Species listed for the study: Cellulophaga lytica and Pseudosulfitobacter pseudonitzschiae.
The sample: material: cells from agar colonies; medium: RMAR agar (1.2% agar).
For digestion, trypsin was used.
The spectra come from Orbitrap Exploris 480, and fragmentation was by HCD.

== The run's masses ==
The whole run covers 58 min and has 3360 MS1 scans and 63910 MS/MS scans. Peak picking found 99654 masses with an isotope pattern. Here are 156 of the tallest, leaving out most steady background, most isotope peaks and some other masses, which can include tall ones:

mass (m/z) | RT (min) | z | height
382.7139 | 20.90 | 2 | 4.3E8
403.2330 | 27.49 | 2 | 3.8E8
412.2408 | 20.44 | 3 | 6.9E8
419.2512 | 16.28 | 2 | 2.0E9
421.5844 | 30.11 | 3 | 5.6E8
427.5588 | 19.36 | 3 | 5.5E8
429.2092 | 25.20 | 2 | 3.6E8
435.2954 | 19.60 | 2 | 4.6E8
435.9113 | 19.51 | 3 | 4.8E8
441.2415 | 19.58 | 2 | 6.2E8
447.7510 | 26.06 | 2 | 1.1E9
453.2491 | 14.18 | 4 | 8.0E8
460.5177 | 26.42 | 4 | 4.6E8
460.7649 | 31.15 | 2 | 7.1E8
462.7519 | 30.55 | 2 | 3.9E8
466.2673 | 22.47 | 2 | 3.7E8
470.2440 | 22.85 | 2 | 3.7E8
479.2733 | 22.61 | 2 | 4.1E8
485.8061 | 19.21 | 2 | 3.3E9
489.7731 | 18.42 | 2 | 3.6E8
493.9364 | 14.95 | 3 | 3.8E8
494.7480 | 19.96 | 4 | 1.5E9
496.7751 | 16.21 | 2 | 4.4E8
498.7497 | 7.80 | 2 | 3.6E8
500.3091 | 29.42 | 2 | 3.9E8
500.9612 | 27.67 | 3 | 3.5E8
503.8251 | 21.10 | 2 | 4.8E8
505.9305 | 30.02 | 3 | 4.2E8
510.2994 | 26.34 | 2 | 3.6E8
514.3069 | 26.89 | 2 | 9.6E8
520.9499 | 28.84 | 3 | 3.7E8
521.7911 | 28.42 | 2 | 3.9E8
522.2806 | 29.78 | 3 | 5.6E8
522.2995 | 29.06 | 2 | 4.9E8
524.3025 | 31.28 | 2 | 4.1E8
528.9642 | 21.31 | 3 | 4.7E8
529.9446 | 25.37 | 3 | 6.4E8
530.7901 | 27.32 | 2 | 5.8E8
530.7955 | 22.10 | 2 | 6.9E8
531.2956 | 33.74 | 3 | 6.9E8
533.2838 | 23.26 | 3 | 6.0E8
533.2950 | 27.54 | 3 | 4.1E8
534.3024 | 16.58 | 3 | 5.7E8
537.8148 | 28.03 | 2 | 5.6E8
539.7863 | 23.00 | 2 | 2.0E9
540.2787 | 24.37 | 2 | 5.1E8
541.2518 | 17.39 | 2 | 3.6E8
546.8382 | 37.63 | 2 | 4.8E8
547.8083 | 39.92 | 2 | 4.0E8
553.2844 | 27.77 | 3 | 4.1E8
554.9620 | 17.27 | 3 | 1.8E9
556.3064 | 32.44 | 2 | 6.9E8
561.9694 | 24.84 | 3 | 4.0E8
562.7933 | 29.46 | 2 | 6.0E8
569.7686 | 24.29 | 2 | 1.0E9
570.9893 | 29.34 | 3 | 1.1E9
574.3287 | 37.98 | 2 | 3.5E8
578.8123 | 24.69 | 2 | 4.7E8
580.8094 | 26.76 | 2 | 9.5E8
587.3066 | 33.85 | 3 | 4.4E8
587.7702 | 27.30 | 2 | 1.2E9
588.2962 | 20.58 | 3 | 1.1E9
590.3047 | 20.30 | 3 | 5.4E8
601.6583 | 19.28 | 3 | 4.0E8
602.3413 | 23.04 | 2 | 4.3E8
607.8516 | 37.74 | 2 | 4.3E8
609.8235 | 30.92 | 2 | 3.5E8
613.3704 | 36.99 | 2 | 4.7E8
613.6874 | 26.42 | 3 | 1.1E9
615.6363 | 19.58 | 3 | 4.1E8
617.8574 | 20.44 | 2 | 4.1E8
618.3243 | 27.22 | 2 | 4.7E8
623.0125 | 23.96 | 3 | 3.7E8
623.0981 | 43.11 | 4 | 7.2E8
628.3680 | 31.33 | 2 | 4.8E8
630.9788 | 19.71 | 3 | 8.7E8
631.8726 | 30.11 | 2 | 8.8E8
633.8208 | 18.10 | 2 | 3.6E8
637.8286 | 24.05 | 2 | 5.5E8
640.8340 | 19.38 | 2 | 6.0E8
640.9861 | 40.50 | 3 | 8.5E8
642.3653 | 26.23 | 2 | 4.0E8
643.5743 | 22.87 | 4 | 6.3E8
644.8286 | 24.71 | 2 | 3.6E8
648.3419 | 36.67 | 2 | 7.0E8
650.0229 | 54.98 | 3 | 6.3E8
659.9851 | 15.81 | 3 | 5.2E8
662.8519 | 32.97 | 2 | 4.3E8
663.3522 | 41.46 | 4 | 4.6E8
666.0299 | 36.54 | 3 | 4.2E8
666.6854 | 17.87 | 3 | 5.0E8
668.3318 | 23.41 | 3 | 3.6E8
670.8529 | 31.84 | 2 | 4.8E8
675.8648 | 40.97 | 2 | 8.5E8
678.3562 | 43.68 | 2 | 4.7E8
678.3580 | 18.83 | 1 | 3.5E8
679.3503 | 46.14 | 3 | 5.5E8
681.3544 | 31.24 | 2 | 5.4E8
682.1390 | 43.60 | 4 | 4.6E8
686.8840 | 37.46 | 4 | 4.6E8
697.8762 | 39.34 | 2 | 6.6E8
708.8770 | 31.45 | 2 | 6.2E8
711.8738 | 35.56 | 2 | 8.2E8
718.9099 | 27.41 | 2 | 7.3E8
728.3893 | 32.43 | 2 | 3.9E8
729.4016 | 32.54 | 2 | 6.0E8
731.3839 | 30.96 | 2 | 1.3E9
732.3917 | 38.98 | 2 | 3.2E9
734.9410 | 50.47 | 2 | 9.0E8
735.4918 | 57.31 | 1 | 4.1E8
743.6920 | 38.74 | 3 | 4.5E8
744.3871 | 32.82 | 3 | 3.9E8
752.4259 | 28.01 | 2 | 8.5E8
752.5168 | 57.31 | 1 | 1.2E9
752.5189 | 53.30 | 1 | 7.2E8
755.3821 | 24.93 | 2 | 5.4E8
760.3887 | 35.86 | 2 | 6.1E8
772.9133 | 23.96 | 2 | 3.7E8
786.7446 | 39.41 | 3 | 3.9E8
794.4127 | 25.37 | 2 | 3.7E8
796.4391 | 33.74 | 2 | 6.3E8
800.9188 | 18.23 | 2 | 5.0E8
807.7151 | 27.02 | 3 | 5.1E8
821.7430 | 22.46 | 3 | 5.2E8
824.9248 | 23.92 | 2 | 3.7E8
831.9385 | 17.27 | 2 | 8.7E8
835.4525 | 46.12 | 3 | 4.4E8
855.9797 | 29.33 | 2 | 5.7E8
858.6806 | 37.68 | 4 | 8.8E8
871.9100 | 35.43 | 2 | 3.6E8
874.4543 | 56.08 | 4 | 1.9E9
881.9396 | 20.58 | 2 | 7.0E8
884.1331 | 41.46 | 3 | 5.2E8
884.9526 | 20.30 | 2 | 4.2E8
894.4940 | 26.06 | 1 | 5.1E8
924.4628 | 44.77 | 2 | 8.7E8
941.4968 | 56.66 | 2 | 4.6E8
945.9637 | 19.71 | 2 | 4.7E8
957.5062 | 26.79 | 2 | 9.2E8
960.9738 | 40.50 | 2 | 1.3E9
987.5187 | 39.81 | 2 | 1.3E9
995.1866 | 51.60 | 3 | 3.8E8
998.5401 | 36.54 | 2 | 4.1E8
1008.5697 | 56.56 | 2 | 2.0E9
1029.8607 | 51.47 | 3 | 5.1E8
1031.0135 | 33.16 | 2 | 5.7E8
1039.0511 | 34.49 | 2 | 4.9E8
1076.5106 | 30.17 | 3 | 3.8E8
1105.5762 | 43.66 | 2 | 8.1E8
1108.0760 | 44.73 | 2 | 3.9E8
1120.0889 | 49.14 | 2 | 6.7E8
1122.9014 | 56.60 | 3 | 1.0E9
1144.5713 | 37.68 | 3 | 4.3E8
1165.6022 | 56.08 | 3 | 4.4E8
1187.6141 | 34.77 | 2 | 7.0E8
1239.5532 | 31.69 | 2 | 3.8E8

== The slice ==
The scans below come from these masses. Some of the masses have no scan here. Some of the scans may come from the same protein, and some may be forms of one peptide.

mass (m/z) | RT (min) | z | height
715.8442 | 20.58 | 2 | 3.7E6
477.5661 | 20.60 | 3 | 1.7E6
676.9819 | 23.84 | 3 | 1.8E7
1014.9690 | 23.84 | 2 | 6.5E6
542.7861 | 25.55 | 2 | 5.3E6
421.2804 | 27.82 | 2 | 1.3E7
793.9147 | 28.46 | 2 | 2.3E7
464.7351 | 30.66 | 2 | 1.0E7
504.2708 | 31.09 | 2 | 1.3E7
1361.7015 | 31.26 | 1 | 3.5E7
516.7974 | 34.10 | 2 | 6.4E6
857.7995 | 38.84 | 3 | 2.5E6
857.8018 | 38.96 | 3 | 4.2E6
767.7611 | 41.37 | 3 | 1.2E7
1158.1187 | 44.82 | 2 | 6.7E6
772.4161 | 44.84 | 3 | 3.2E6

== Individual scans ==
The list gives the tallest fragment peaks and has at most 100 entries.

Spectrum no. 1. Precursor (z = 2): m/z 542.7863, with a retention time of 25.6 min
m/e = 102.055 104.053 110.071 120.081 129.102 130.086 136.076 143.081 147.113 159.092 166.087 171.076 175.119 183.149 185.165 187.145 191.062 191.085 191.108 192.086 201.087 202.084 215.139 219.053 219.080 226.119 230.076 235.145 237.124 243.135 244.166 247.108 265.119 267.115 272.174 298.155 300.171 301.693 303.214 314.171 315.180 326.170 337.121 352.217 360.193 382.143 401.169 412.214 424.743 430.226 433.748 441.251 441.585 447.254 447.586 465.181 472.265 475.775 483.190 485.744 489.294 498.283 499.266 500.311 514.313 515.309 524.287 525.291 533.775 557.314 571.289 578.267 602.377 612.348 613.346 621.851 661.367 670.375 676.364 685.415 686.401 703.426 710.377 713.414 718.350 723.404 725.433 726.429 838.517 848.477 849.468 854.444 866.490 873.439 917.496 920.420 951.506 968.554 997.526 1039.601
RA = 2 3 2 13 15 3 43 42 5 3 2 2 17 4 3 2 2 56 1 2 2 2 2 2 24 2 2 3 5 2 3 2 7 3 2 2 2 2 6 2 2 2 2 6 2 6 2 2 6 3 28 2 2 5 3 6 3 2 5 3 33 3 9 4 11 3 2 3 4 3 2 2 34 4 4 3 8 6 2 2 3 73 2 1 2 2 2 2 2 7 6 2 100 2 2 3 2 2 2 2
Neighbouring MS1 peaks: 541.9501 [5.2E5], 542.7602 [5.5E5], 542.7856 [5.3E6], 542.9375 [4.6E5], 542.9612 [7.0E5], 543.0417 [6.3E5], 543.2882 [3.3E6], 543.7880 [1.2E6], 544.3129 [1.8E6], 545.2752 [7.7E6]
Proposed sequence: SMYTIWKR
Reliability: 99%
Alternatives: -
Source protein: Cytochrome c domain-containing protein (Celly_0453, F0R9G6)
Explained peaks: 175.12 [y1+]; 303.21 [y2+]; 489.29 [y3+]; 602.38 [y4+]; 301.69 [y4++]; 703.43 [y5+]; 352.22 [y5++]; 866.49 [y6+]; 433.75 [y6++]; 997.53 [y7+]; 499.27 [y7++]; 219.08 [b2+]; 382.14 [b3+]; 483.19 [b4+]; 472.27 [y3-NH3+]; 685.42 [y5-H2O+]; 686.40 [y5-NH3+]; 848.48 [y6-H2O+]; 849.47 [y6-NH3+]; 424.74 [y6-H2O++]; 465.18 [b4-H2O+]; 578.27 [b5-H2O+]; 191.09 [a2+]; 533.78 [p-H2O++]; 187.15 [int. TI-CO]; 215.14 [int. TI]; 237.12 [int. YT-CO]; 247.11 [int. YT-H2O]; 265.12 [int. YT]; 272.17 [int. IW-CO]; 300.17 [int. IW]; 315.18 [int. WK]; 104.05 [Imm-M]; 136.08 [Imm-Y]; 159.09 [Imm-W]; 192.09 [a2+ isotope]

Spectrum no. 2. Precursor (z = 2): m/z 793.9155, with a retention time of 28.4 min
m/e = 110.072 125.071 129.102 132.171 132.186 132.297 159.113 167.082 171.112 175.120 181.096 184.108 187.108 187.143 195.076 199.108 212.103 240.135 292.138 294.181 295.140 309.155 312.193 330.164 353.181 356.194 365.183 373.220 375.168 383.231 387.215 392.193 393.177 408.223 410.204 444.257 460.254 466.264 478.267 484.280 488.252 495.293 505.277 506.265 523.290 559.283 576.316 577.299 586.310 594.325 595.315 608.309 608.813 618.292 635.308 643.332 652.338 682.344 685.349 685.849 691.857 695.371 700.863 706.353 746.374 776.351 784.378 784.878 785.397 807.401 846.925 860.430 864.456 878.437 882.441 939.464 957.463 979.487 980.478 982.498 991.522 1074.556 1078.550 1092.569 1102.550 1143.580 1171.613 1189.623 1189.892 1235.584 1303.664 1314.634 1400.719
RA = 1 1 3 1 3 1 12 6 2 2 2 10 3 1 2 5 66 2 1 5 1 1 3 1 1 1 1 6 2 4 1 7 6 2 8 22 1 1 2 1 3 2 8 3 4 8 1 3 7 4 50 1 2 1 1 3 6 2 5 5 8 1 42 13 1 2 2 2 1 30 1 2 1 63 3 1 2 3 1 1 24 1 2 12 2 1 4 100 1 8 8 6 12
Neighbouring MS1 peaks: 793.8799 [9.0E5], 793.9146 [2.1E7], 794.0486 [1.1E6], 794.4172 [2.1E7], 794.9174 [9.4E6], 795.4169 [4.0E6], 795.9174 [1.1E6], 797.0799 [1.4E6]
Proposed sequence: SVPNPTIATFDAPTR
Reliability: 99%
Alternatives: -
Source protein: Cytochrome c domain-containing protein (Celly_0453, F0R9G6)
Explained peaks: 175.12 [y1+]; 373.22 [y3+]; 444.26 [y4+]; 559.28 [y5+]; 706.35 [y6+]; 807.40 [y7+]; 878.44 [y8+]; 991.52 [y9+]; 1092.57 [y10+]; 1189.62 [y11+]; 595.32 [y11++]; 1303.66 [y12+]; 652.34 [y12++]; 1400.72 [y13+]; 700.86 [y13++]; 187.11 [b2+]; 356.19 [y3-NH3+]; 860.43 [y8-H2O+]; 1074.56 [y10-H2O+]; 1171.61 [y11-H2O+]; 586.31 [y11-H2O++]; 643.33 [y12-H2O++]; 691.86 [y13-H2O++]; 159.11 [a2+]; 785.40 [p-NH3++]; 171.11 [int. PT-CO]; 181.10 [int. PT-H2O]; 184.11 [int. PN-CO]; 199.11 [int. PT]; 212.10 [int. PN]; 294.18 [int. PTI-H2O]; 309.16 [int. PNP]; 312.19 [int. PTI]; 383.23 [int. PTIA]; 408.22 [int. VPNP]; 410.20 [int. PNPT]; 484.28 [int. PTIAT]; 523.29 [int. PNPTI]; 594.33 [int. PNPTIA]

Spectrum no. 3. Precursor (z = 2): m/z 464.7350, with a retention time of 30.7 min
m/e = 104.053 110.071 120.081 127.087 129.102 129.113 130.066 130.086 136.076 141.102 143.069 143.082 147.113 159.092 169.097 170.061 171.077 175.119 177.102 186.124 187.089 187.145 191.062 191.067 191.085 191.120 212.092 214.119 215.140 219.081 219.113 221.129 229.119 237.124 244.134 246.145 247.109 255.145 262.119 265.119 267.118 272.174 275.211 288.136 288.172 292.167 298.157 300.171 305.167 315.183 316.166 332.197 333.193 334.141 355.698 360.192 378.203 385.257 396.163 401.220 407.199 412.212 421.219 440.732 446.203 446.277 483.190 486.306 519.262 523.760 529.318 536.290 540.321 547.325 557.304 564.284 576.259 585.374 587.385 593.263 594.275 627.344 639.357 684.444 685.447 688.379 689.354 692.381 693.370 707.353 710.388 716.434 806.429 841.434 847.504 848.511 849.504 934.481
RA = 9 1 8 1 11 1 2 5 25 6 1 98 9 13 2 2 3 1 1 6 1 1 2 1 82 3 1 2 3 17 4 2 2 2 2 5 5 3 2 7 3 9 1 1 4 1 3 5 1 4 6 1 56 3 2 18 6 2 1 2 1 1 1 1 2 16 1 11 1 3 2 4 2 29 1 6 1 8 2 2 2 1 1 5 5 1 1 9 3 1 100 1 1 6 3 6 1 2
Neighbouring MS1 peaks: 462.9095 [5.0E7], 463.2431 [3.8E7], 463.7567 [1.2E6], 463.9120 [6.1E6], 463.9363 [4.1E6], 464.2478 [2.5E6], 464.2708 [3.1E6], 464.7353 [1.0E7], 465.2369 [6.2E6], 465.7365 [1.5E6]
Relative to scan 1, the neutral mass is about 156.10 Da lighter. Shared peaks include scan 1's b2+ and b4+. Moved by the same mass: that scan's y2+ to 147.11 (y1+ here), y3+ to 333.19 (y2+ here), y4+ to 446.28 (y3+ here), y5+ to 547.33 (y4+ here), y6+ to 710.39 (y5+ here).
Proposed sequence: SMYTIWK
Reliability: 99%
Alternatives: -
Source protein: Cytochrome c domain-containing protein (Celly_0453, F0R9G6)
Explained peaks: 147.11 [y1+]; 333.19 [y2+]; 446.28 [y3+]; 547.33 [y4+]; 710.39 [y5+]; 355.70 [y5++]; 841.43 [y6+]; 421.22 [y6++]; 219.08 [b2+]; 483.19 [b4+]; 129.10 [y1-H2O+]; 130.09 [y1-NH3+]; 315.18 [y2-H2O+]; 316.17 [y2-NH3+]; 529.32 [y4-H2O+]; 692.38 [y5-H2O+]; 412.21 [y6-H2O++]; 191.09 [a2+]; 187.15 [int. TI-CO]; 215.14 [int. TI]; 237.12 [int. YT-CO]; 247.11 [int. YT-H2O]; 265.12 [int. YT]; 272.17 [int. IW-CO]; 300.17 [int. IW]; 360.19 [int. YTI-H2O]; 378.20 [int. YTI]; 396.16 [int. MYT]; 401.22 [int. TIW]; 564.28 [int. YTIW]; 104.05 [Imm-M]; 136.08 [Imm-Y]; 159.09 [Imm-W]

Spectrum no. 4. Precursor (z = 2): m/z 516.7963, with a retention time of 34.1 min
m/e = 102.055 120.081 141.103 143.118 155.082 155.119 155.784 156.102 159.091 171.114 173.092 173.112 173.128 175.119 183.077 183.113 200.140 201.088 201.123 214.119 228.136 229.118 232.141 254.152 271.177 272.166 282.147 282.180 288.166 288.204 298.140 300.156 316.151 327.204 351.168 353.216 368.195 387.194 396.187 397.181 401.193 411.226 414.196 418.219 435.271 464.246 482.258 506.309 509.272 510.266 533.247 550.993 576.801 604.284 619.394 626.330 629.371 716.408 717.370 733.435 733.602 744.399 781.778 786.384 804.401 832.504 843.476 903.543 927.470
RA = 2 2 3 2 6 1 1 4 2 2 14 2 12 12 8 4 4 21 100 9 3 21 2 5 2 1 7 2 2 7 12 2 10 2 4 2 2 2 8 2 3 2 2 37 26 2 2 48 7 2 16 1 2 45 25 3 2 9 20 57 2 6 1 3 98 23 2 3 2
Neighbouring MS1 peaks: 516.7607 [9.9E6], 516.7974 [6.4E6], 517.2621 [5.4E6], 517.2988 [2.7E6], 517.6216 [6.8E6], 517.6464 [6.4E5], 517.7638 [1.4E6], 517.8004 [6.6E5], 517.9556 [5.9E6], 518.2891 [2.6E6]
Proposed sequence: EAVNLAFLR
Reliability: 99%
Alternatives: -
Source protein: Cytochrome c domain-containing protein (Celly_0453, F0R9G6)
Explained peaks: 175.12 [y1+]; 288.20 [y2+]; 435.27 [y3+]; 506.31 [y4+]; 619.39 [y5+]; 733.44 [y6+]; 832.50 [y7+]; 903.54 [y8+]; 201.09 [b2+]; 300.16 [b3+]; 414.20 [b4+]; 271.18 [y2-NH3+]; 716.41 [y6-NH3+]; 183.08 [b2-H2O+]; 282.15 [b3-H2O+]; 396.19 [b4-H2O+]; 509.27 [b5-H2O+]; 102.06 [a1+]; 173.09 [a2+]; 327.20 [int. VNL]; 120.08 [Imm-F]

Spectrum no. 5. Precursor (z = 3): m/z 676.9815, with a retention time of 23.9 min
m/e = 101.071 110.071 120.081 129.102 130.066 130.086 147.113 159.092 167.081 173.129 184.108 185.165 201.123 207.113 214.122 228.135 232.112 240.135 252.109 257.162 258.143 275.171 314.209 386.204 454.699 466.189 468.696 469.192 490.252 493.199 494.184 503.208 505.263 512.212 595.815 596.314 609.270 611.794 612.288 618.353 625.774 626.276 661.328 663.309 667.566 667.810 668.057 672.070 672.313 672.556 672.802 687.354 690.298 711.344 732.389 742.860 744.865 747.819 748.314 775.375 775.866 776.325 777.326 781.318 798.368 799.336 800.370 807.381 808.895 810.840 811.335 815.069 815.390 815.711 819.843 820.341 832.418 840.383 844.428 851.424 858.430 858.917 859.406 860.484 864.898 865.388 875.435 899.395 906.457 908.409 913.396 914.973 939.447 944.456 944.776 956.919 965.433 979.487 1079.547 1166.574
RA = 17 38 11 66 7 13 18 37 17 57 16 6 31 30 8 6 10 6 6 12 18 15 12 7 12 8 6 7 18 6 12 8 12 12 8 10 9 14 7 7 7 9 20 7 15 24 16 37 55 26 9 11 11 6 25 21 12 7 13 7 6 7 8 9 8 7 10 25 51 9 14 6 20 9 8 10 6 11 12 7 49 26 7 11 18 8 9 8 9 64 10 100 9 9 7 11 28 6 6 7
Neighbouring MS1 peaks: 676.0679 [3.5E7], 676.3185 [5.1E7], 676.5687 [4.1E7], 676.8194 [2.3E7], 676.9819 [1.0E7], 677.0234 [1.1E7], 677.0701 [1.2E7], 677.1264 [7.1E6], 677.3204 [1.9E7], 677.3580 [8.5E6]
Proposed sequence: VNSDEYVQDGEEGLYRR
Reliability: 99%
Alternatives: -
Source protein: Cytochrome c domain-containing protein (Celly_0453, F0R9G6)
Explained peaks: 979.49 [y8+]; 490.25 [y8++]; 611.79 [y10++]; 661.33 [y11++]; 742.86 [y12++]; 807.38 [y13++]; 864.90 [y14++]; 908.41 [y15++]; 965.43 [y16++]; 956.92 [y16-NH3++]; 101.07 [Imm-Q]

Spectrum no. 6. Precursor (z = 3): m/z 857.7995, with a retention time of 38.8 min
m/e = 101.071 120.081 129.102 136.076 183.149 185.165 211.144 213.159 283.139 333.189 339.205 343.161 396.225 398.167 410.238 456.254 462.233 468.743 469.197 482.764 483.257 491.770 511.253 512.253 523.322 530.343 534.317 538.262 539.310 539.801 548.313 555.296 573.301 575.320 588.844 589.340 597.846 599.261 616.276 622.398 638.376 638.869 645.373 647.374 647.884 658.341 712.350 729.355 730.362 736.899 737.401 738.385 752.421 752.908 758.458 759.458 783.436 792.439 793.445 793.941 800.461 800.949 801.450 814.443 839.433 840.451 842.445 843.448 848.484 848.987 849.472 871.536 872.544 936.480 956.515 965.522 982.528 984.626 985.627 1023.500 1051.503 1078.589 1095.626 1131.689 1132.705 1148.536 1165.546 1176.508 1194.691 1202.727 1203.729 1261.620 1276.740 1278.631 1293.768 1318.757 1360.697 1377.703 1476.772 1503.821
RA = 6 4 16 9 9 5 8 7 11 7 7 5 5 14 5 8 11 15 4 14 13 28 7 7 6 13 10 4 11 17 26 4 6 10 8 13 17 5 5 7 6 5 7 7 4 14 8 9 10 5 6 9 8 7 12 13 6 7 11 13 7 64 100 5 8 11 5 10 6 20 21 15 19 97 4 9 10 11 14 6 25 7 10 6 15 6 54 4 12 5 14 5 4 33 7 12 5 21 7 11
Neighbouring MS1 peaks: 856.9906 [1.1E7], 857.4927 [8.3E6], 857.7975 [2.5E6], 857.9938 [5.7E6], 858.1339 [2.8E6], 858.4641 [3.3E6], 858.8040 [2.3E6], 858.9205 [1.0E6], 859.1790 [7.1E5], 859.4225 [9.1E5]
Proposed sequence: QKTNTPLQALVVLNDPTYIEASR
Reliability: 99%
Alternatives: -
Source protein: Cytochrome c domain-containing protein (Celly_0453, F0R9G6)
Explained peaks: 333.19 [y3+]; 462.23 [y4+]; 575.32 [y5+]; 738.39 [y6+]; 839.43 [y7+]; 936.48 [y8+]; 468.74 [y8++]; 1051.50 [y9+]; 1165.55 [y10+]; 1278.63 [y11+]; 1377.70 [y12+]; 1476.77 [y13+]; 573.30 [b5+]; 783.44 [b7+]; 456.25 [b8++]; 982.53 [b9+]; 491.77 [b9++]; 1095.63 [b10+]; 548.31 [b10++]; 1194.69 [b11+]; 597.85 [b11++]; 1293.77 [b12+]; 647.37 [b12++]; 1148.54 [y10-NH3+]; 1261.62 [y11-NH3+]; 1360.70 [y12-NH3+]; 730.36 [y13-NH3++]; 120.08 [b2-H2O++]; 555.30 [b5-H2O+]; 965.52 [b9-NH3+]; 482.76 [b9-H2O++]; 483.26 [b9-NH3++]; 1078.59 [b10-NH3+]; 539.31 [b10-H2O++]; 539.80 [b10-NH3++]; 588.84 [b11-H2O++]; 589.34 [b11-NH3++]; 1276.74 [b12-NH3+]; 638.38 [b12-H2O++]; 638.87 [b12-NH3++]; 752.42 [b14-NH3++]; 101.07 [a1+]; 185.17 [int. LV-CO]; 213.16 [int. LV]; 339.21 [int. PLQ]; 343.16 [int. LND]; 410.24 [int. PLQA]; 523.32 [int. PLQAL]; 136.08 [Imm-Y]
Probably mixed in: IPGQDAFIILDNIRK/2 at m/z 856.99, with 211.14 [b2+]; 396.23 [b4+]; 511.25 [b5+]; 530.34 [y4+]; 645.37 [y5+]; 729.36 [b7+]; 758.46 [y6+]; 842.45 [b8+]; 871.54 [y7+]; 984.63 [y8+]; 1131.69 [y9+]; 1202.73 [y10+]

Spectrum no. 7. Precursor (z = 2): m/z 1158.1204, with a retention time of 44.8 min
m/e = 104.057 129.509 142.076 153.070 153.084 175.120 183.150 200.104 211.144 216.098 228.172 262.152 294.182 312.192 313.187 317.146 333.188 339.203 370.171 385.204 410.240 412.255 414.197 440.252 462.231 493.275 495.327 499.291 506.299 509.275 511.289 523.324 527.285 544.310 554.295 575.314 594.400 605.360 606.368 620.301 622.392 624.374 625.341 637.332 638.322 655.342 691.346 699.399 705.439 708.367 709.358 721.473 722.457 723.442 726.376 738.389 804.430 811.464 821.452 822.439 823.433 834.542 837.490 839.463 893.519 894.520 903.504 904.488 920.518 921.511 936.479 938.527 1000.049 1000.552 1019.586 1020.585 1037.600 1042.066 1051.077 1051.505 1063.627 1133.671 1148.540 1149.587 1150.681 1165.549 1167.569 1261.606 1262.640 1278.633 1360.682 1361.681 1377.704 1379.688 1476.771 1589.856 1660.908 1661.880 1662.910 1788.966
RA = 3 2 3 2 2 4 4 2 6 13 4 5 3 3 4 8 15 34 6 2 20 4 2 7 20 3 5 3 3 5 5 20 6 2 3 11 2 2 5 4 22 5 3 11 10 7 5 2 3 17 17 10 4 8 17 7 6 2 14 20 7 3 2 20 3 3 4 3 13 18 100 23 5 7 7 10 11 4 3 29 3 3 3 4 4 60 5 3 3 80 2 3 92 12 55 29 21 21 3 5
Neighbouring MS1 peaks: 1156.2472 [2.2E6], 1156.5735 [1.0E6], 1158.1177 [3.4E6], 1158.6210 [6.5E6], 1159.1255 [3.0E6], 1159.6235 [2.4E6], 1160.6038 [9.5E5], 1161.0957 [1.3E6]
Compared with scan 6, the neutral mass is about 256.15 Da lighter. Recurring here: scan 6's y4+, y5+, y8+, y9+, y10+, y11+, y12+ and y13+. Shifted by that mass: that scan's b5+ to 317.15 (b3+ here), b7+ to 527.29 (b5+ here), b9+ to 726.38 (b7+ here), b10+ to 839.46 (b8+ here), b11+ to 938.53 (b9+ here).
Proposed sequence: TNTPLQALVVLNDPTYIEASR
Reliability: 99%
Alternatives: -
Source protein: Cytochrome c domain-containing protein (Celly_0453, F0R9G6)
Explained peaks: 175.12 [y1+]; 262.15 [y2+]; 333.19 [y3+]; 462.23 [y4+]; 575.31 [y5+]; 936.48 [y8+]; 1051.51 [y9+]; 1165.55 [y10+]; 1278.63 [y11+]; 1377.70 [y12+]; 1476.77 [y13+]; 1589.86 [y14+]; 1660.91 [y15+]; 1788.97 [y16+]; 1000.05 [y18++]; 216.10 [b2+]; 317.15 [b3+]; 414.20 [b4+]; 527.29 [b5+]; 655.34 [b6+]; 726.38 [b7+]; 839.46 [b8+]; 938.53 [b9+]; 1037.60 [b10+]; 1150.68 [b11+]; 1261.61 [y11-NH3+]; 1360.68 [y12-NH3+]; 1042.07 [y19-NH3++]; 509.28 [b5-H2O+]; 637.33 [b6-H2O+]; 638.32 [b6-NH3+]; 708.37 [b7-H2O+]; 709.36 [b7-NH3+]; 821.45 [b8-H2O+]; 822.44 [b8-NH3+]; 920.52 [b9-H2O+]; 921.51 [b9-NH3+]; 1019.59 [b10-H2O+]; 1020.59 [b10-NH3+]; 499.29 [a5+]; 811.46 [a8+]; 183.15 [int. PL-CO]; 200.10 [int. QA]; 211.14 [int. PL]; 294.18 [int. TPL-H2O]; 312.19 [int. TPL]; 313.19 [int. LQA]; 339.20 [int. PLQ]; 410.24 [int. PLQA]; 412.26 [int. QALV]; 440.25 [int. TPLQ]; 523.32 [int. PLQAL]; 622.39 [int. PLQALV]; 1000.55 [y18++ isotope]; 1361.68 [y12-NH3+ isotope]

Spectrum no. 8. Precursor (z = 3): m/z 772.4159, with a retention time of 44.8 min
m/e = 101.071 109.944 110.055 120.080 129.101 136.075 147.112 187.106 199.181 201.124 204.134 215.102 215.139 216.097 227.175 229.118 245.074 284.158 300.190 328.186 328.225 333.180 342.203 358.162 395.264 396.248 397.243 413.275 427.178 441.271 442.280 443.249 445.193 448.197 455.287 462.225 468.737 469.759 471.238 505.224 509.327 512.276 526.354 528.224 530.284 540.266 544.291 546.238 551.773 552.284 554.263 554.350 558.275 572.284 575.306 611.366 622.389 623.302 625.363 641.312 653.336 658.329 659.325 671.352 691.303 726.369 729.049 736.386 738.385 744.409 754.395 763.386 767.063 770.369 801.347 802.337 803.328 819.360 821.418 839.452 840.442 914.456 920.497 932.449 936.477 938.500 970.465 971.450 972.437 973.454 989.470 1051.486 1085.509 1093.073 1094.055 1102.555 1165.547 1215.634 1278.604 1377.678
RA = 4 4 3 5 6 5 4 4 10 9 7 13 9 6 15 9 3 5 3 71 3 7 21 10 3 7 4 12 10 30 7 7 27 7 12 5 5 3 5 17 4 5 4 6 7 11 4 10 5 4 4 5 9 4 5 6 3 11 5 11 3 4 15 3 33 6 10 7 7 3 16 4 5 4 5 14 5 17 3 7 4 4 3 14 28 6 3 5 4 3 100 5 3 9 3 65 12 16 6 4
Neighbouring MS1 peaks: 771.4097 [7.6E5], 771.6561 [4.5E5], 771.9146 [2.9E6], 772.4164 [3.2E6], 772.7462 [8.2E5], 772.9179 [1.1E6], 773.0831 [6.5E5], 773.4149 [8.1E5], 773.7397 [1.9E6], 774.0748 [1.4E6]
The same neutral mass as scan 7, at another charge and at about the same time. Recurring here: that scan's b8+, y3+, y4+, y5+, y8+, y9+, y10+ and y12+.
Proposed sequence: TNTPLQALVVLNDPTYIEASR
Reliability: 90%
Alternatives: -
Source protein: Cytochrome c domain-containing protein (Celly_0453, F0R9G6)
Explained peaks: 333.18 [y3+]; 462.23 [y4+]; 575.31 [y5+]; 738.39 [y6+]; 936.48 [y8+]; 468.74 [y8++]; 1051.49 [y9+]; 1165.55 [y10+]; 1278.60 [y11+]; 1377.68 [y12+]; 216.10 [b2+]; 726.37 [b7+]; 839.45 [b8+]; 445.19 [y4-NH3+]; 558.28 [y5-NH3+]; 821.42 [y7-H2O+]; 920.50 [b9-H2O+]; 101.07 [Imm-Q]; 136.08 [Imm-Y]

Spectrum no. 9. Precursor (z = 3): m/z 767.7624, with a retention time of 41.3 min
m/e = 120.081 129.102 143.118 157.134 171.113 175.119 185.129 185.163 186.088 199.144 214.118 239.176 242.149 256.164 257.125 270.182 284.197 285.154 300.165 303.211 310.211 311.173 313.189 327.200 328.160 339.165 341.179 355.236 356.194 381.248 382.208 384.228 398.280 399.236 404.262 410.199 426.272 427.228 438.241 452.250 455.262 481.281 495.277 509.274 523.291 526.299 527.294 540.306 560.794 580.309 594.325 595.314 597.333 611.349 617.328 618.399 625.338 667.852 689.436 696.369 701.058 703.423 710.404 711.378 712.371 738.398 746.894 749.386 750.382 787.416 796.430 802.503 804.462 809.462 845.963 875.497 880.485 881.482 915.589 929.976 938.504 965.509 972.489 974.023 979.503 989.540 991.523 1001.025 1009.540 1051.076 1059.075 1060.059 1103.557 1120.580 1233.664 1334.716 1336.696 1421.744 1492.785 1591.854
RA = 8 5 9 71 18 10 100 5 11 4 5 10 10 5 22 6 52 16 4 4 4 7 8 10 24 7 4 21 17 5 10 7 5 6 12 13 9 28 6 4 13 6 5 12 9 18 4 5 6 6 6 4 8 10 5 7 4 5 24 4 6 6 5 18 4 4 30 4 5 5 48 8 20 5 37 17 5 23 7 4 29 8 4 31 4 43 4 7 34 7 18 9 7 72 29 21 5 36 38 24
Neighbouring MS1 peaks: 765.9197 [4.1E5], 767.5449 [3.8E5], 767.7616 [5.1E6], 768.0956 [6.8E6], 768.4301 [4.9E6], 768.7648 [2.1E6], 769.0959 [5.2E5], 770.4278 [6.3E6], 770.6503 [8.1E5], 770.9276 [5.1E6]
Proposed sequence: ALVAANAVVASTIMNADATITKR
Reliability: 99%
Alternatives: -
Source protein: Cytochrome c domain-containing protein (Celly_0453, F0R9G6)
Explained peaks: 175.12 [y1+]; 303.21 [y2+]; 404.26 [y3+]; 618.40 [y5+]; 689.44 [y6+]; 804.46 [y7+]; 875.50 [y8+]; 989.54 [y9+]; 495.28 [y9++]; 1120.58 [y10+]; 560.79 [y10++]; 1233.66 [y11+]; 1334.72 [y12+]; 1421.74 [y13+]; 711.38 [y13++]; 1492.79 [y14+]; 746.89 [y14++]; 1591.85 [y15+]; 796.43 [y15++]; 845.96 [y16++]; 881.48 [y17++]; 938.50 [y18++]; 974.02 [y19++]; 1009.54 [y20++]; 1059.08 [y21++]; 185.13 [b2+]; 284.20 [b3+]; 355.24 [b4+]; 426.27 [b5+]; 611.35 [b7+]; 1103.56 [y10-NH3+]; 965.51 [y19-NH3++]; 1001.03 [y20-NH3++]; 523.29 [b6-NH3+]; 594.33 [b7-NH3+]; 157.13 [a2+]; 398.28 [a5+]; 143.12 [int. VA-CO]; 171.11 [int. VA]; 186.09 [int. AN]; 199.14 [int. VV]; 242.15 [int. VAA]; 257.13 [int. AAN]; 270.18 [int. AVV]; 285.15 [int. NAV]; 328.16 [int. AANA]; 356.19 [int. VAAN]; 384.23 [int. NAVV]

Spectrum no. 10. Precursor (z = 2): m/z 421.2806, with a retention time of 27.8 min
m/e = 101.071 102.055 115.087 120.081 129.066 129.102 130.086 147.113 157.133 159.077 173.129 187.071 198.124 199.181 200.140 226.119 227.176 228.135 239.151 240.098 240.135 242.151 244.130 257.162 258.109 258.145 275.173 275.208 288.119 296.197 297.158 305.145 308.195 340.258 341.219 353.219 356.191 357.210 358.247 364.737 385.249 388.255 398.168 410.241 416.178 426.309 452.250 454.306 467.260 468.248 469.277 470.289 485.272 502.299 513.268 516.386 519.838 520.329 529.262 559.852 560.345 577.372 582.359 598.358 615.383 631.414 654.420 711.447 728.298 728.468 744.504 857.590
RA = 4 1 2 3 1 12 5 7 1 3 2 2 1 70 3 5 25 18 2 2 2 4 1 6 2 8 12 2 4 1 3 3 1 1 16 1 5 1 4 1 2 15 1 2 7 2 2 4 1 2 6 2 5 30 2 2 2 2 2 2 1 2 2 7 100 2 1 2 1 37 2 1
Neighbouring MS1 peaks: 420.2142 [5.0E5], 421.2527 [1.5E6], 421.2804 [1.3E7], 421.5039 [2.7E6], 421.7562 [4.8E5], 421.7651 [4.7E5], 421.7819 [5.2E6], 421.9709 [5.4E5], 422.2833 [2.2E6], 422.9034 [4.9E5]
Proposed sequence: LLINLQK
Reliability: 99%
Alternatives: -
Source protein: Cytochrome c domain-containing protein (Celly_0453, F0R9G6)
Explained peaks: 147.11 [y1+]; 275.17 [y2+]; 388.26 [y3+]; 502.30 [y4+]; 615.38 [y5+]; 308.20 [y5++]; 728.47 [y6+]; 364.74 [y6++]; 227.18 [b2+]; 340.26 [b3+]; 454.31 [b4+]; 129.10 [y1-H2O+]; 130.09 [y1-NH3+]; 257.16 [y2-H2O+]; 258.15 [y2-NH3+]; 485.27 [y4-NH3+]; 598.36 [y5-NH3+]; 711.45 [y6-NH3+]; 199.18 [a2+]; 426.31 [a4+]; 200.14 [int. IN-CO]; 228.14 [int. IN]; 242.15 [int. LQ]; 341.22 [int. LIN]; 356.19 [int. NLQ]; 469.28 [int. INLQ]; 101.07 [Imm-Q]

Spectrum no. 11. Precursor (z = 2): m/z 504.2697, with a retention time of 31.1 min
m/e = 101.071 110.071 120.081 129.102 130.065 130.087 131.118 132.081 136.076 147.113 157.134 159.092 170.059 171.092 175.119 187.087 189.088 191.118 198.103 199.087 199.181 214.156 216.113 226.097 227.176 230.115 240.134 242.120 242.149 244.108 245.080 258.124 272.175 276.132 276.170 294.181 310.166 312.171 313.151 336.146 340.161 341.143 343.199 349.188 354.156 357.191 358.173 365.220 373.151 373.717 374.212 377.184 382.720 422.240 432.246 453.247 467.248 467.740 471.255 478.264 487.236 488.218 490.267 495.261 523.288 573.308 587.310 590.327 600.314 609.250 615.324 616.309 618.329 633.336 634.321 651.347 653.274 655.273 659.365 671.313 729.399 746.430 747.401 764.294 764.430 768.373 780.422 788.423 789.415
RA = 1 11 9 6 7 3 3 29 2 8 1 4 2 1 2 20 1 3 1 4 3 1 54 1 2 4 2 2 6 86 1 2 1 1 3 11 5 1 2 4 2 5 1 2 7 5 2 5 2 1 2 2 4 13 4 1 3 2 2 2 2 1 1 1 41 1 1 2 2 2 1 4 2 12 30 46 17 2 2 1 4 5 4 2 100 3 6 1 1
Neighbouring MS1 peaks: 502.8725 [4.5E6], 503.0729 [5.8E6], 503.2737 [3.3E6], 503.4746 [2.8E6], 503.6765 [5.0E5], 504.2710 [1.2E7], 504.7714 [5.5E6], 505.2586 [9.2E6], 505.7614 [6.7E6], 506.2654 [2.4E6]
Proposed sequence: GWLQTGAFK
Reliability: 99%
Alternatives: -
Source protein: Cytochrome c domain-containing protein (Celly_0453, F0R9G6)
Explained peaks: 147.11 [y1+]; 294.18 [y2+]; 365.22 [y3+]; 422.24 [y4+]; 523.29 [y5+]; 651.35 [y6+]; 764.43 [y7+]; 382.72 [y7++]; 244.11 [b2+]; 357.19 [b3+]; 129.10 [y1-H2O+]; 130.09 [y1-NH3+]; 276.17 [y2-H2O+]; 633.34 [y6-H2O+]; 634.32 [y6-NH3+]; 747.40 [y7-NH3+]; 373.72 [y7-H2O++]; 226.10 [b2-H2O+]; 216.11 [a2+]; 495.26 [p-H2O++]; 214.16 [int. LQ-CO]; 230.12 [int. QT]; 242.15 [int. LQ]; 276.13 [int. GAF]; 343.20 [int. LQT]; 358.17 [int. QTGA]; 377.18 [int. TGAF]; 101.07 [Imm-Q]; 120.08 [Imm-F]; 159.09 [Imm-W]

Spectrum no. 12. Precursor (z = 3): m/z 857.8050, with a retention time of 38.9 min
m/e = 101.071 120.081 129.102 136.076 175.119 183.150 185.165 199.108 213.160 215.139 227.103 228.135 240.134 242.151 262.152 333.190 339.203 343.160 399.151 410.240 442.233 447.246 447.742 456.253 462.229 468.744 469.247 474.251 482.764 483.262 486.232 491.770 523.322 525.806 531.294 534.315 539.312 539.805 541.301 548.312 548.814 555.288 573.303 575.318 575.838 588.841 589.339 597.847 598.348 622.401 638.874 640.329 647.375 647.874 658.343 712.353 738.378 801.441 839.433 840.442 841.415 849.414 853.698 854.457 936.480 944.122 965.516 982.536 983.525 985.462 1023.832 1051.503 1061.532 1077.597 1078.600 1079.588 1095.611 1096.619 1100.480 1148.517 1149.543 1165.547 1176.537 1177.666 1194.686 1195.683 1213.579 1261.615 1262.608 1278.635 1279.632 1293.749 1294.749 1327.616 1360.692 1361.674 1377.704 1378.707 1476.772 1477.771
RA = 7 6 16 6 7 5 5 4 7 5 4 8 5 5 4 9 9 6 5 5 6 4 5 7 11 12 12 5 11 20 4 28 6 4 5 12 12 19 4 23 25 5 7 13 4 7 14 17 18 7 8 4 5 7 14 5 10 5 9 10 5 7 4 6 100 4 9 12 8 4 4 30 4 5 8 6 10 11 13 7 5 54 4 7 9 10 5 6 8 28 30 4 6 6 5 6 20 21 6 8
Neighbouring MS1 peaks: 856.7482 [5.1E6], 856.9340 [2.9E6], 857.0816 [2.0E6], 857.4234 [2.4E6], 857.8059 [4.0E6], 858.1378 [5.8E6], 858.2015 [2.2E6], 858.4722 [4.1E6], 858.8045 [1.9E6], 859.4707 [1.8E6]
Same precursor as scan 6 and at about the same time. Recurring here: that scan's y7+, y8+, y8++, y9+, y10+, y11+, y12+ and y13+.
Proposed sequence: QKTNTPLQALVVLNDPTYIEASR
Reliability: 90%
Alternatives: -
Source protein: Cytochrome c domain-containing protein (Celly_0453, F0R9G6)
Explained peaks: 175.12 [y1+]; 262.15 [y2+]; 333.19 [y3+]; 462.23 [y4+]; 575.32 [y5+]; 738.38 [y6+]; 839.43 [y7+]; 936.48 [y8+]; 468.74 [y8++]; 1051.50 [y9+]; 1165.55 [y10+]; 1278.64 [y11+]; 1377.70 [y12+]; 1476.77 [y13+]; 573.30 [b5+]; 456.25 [b8++]; 982.54 [b9+]; 491.77 [b9++]; 1095.61 [b10+]; 548.31 [b10++]; 1194.69 [b11+]; 597.85 [b11++]; 1293.75 [b12+]; 647.38 [b12++]; 1148.52 [y10-NH3+]; 1261.62 [y11-NH3+]; 1360.69 [y12-NH3+]; 240.13 [b2-NH3+]; 120.08 [b2-H2O++]; 555.29 [b5-H2O+]; 447.25 [b8-H2O++]; 447.74 [b8-NH3++]; 965.52 [b9-NH3+]; 482.76 [b9-H2O++]; 483.26 [b9-NH3++]; 1077.60 [b10-H2O+]; 1078.60 [b10-NH3+]; 539.31 [b10-H2O++]; 539.81 [b10-NH3++]; 1177.67 [b11-NH3+]; 588.84 [b11-H2O++]; 589.34 [b11-NH3++]; 638.87 [b12-NH3++]; 101.07 [a1+]; 185.17 [int. LV-CO]; 199.11 [int. TP]; 213.16 [int. LV]; 228.14 [int. LN]; 242.15 [int. LQ]; 339.20 [int. PLQ]; 343.16 [int. LND]; 410.24 [int. PLQA]; 442.23 [int. VLND]; 523.32 [int. PLQAL]; 136.08 [Imm-Y]; 469.25 [y8++ isotope]; 548.81 [b10++ isotope]; 598.35 [b11++ isotope]; 647.87 [b12++ isotope]; 840.44 [y7+ isotope]; 1096.62 [b10+ isotope]; 1195.68 [b11+ isotope]; 1262.61 [y11-NH3+ isotope]; 1279.63 [y11+ isotope]; 1294.75 [b12+ isotope]; 1378.71 [y12+ isotope]; 1477.77 [y13+ isotope]

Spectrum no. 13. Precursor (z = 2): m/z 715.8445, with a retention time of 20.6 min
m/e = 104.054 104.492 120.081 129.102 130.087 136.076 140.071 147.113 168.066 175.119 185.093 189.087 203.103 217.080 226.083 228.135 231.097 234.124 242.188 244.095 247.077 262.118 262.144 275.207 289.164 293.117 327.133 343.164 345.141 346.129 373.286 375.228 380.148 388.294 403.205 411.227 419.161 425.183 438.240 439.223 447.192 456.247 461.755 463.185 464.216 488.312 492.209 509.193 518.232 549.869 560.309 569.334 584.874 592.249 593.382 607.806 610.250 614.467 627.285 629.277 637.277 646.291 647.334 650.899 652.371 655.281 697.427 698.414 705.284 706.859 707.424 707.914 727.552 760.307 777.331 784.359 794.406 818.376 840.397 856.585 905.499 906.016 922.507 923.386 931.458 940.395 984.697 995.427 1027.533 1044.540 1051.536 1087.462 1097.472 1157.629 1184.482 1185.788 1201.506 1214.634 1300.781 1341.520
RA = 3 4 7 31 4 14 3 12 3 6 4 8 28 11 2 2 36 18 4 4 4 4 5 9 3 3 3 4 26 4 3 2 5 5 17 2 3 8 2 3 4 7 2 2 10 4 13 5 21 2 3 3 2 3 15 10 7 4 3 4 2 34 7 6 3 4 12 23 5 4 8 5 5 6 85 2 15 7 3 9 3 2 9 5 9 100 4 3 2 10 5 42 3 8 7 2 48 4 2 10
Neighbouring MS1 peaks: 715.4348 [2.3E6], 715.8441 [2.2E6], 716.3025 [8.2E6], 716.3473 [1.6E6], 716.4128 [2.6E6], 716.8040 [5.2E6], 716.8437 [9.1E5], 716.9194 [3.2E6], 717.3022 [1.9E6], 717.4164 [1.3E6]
Proposed sequence: SEYEKFSANLDK
Reliability: 90%
Alternatives: -
Source protein: Cytochrome c domain-containing protein (Celly_0453, F0R9G6)
Explained peaks: 147.11 [y1+]; 262.14 [y2+]; 375.23 [y3+]; 560.31 [y5+]; 647.33 [y6+]; 794.41 [y7+]; 922.51 [y8+]; 461.76 [y8++]; 1051.54 [y9+]; 607.81 [y10++]; 217.08 [b2+]; 380.15 [b3+]; 509.19 [b4+]; 637.28 [b5+]; 784.36 [b6+]; 129.10 [y1-H2O+]; 130.09 [y1-NH3+]; 189.09 [a2+]; 120.08 [Imm-F]; 136.08 [Imm-Y]
Probably mixed in: TENFYMQDNNR/2 at m/z 716.30, with 175.12 [y1+]; 231.10 [b2+]; 289.16 [y2+]; 345.14 [b3+]; 403.21 [y3+]; 492.21 [b4+]; 518.23 [y4+]; 646.29 [y5+]; 777.33 [y6+]; 940.40 [y7+]; 1087.46 [y8+]; 1201.51 [y9+]

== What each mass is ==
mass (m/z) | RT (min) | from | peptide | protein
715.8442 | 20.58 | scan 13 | SEYEKFSANLDK | Cytochrome c domain-containing protein (F0R9G6)
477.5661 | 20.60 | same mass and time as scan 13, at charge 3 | SEYEKFSANLDK | Cytochrome c domain-containing protein (F0R9G6)
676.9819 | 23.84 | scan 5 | VNSDEYVQDGEEGLYRR | Cytochrome c domain-containing protein (F0R9G6)
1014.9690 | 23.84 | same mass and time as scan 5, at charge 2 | VNSDEYVQDGEEGLYRR | Cytochrome c domain-containing protein (F0R9G6)
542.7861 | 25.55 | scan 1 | SMYTIWKR | Cytochrome c domain-containing protein (F0R9G6)
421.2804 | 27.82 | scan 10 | LLINLQK | Cytochrome c domain-containing protein (F0R9G6)
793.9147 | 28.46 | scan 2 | SVPNPTIATFDAPTR | Cytochrome c domain-containing protein (F0R9G6)
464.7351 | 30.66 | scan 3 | SMYTIWK | Cytochrome c domain-containing protein (F0R9G6)
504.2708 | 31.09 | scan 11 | GWLQTGAFK | Cytochrome c domain-containing protein (F0R9G6)
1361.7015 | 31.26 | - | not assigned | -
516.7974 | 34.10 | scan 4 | EAVNLAFLR | Cytochrome c domain-containing protein (F0R9G6)
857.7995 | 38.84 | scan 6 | QKTNTPLQALVVLNDPTYIEASR | Cytochrome c domain-containing protein (F0R9G6)
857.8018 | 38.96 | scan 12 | QKTNTPLQALVVLNDPTYIEASR | Cytochrome c domain-containing protein (F0R9G6)
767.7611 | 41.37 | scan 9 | ALVAANAVVASTIMNADATITKR | Cytochrome c domain-containing protein (F0R9G6)
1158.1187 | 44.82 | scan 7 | TNTPLQALVVLNDPTYIEASR | Cytochrome c domain-containing protein (F0R9G6)
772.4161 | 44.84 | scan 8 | TNTPLQALVVLNDPTYIEASR | Cytochrome c domain-containing protein (F0R9G6)

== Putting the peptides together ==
- Scans 1, 2, 3, 4, 5, 6, 7, 8, 9, 10, 11, 12 and 13: 11 peptides of Cytochrome c domain-containing protein (Celly_0453, F0R9G6). These scans cover residues 921-960, 968-990, 1004-1012, 1025-1043, 1046-1054 and 1062-1084 of its 1084 residues.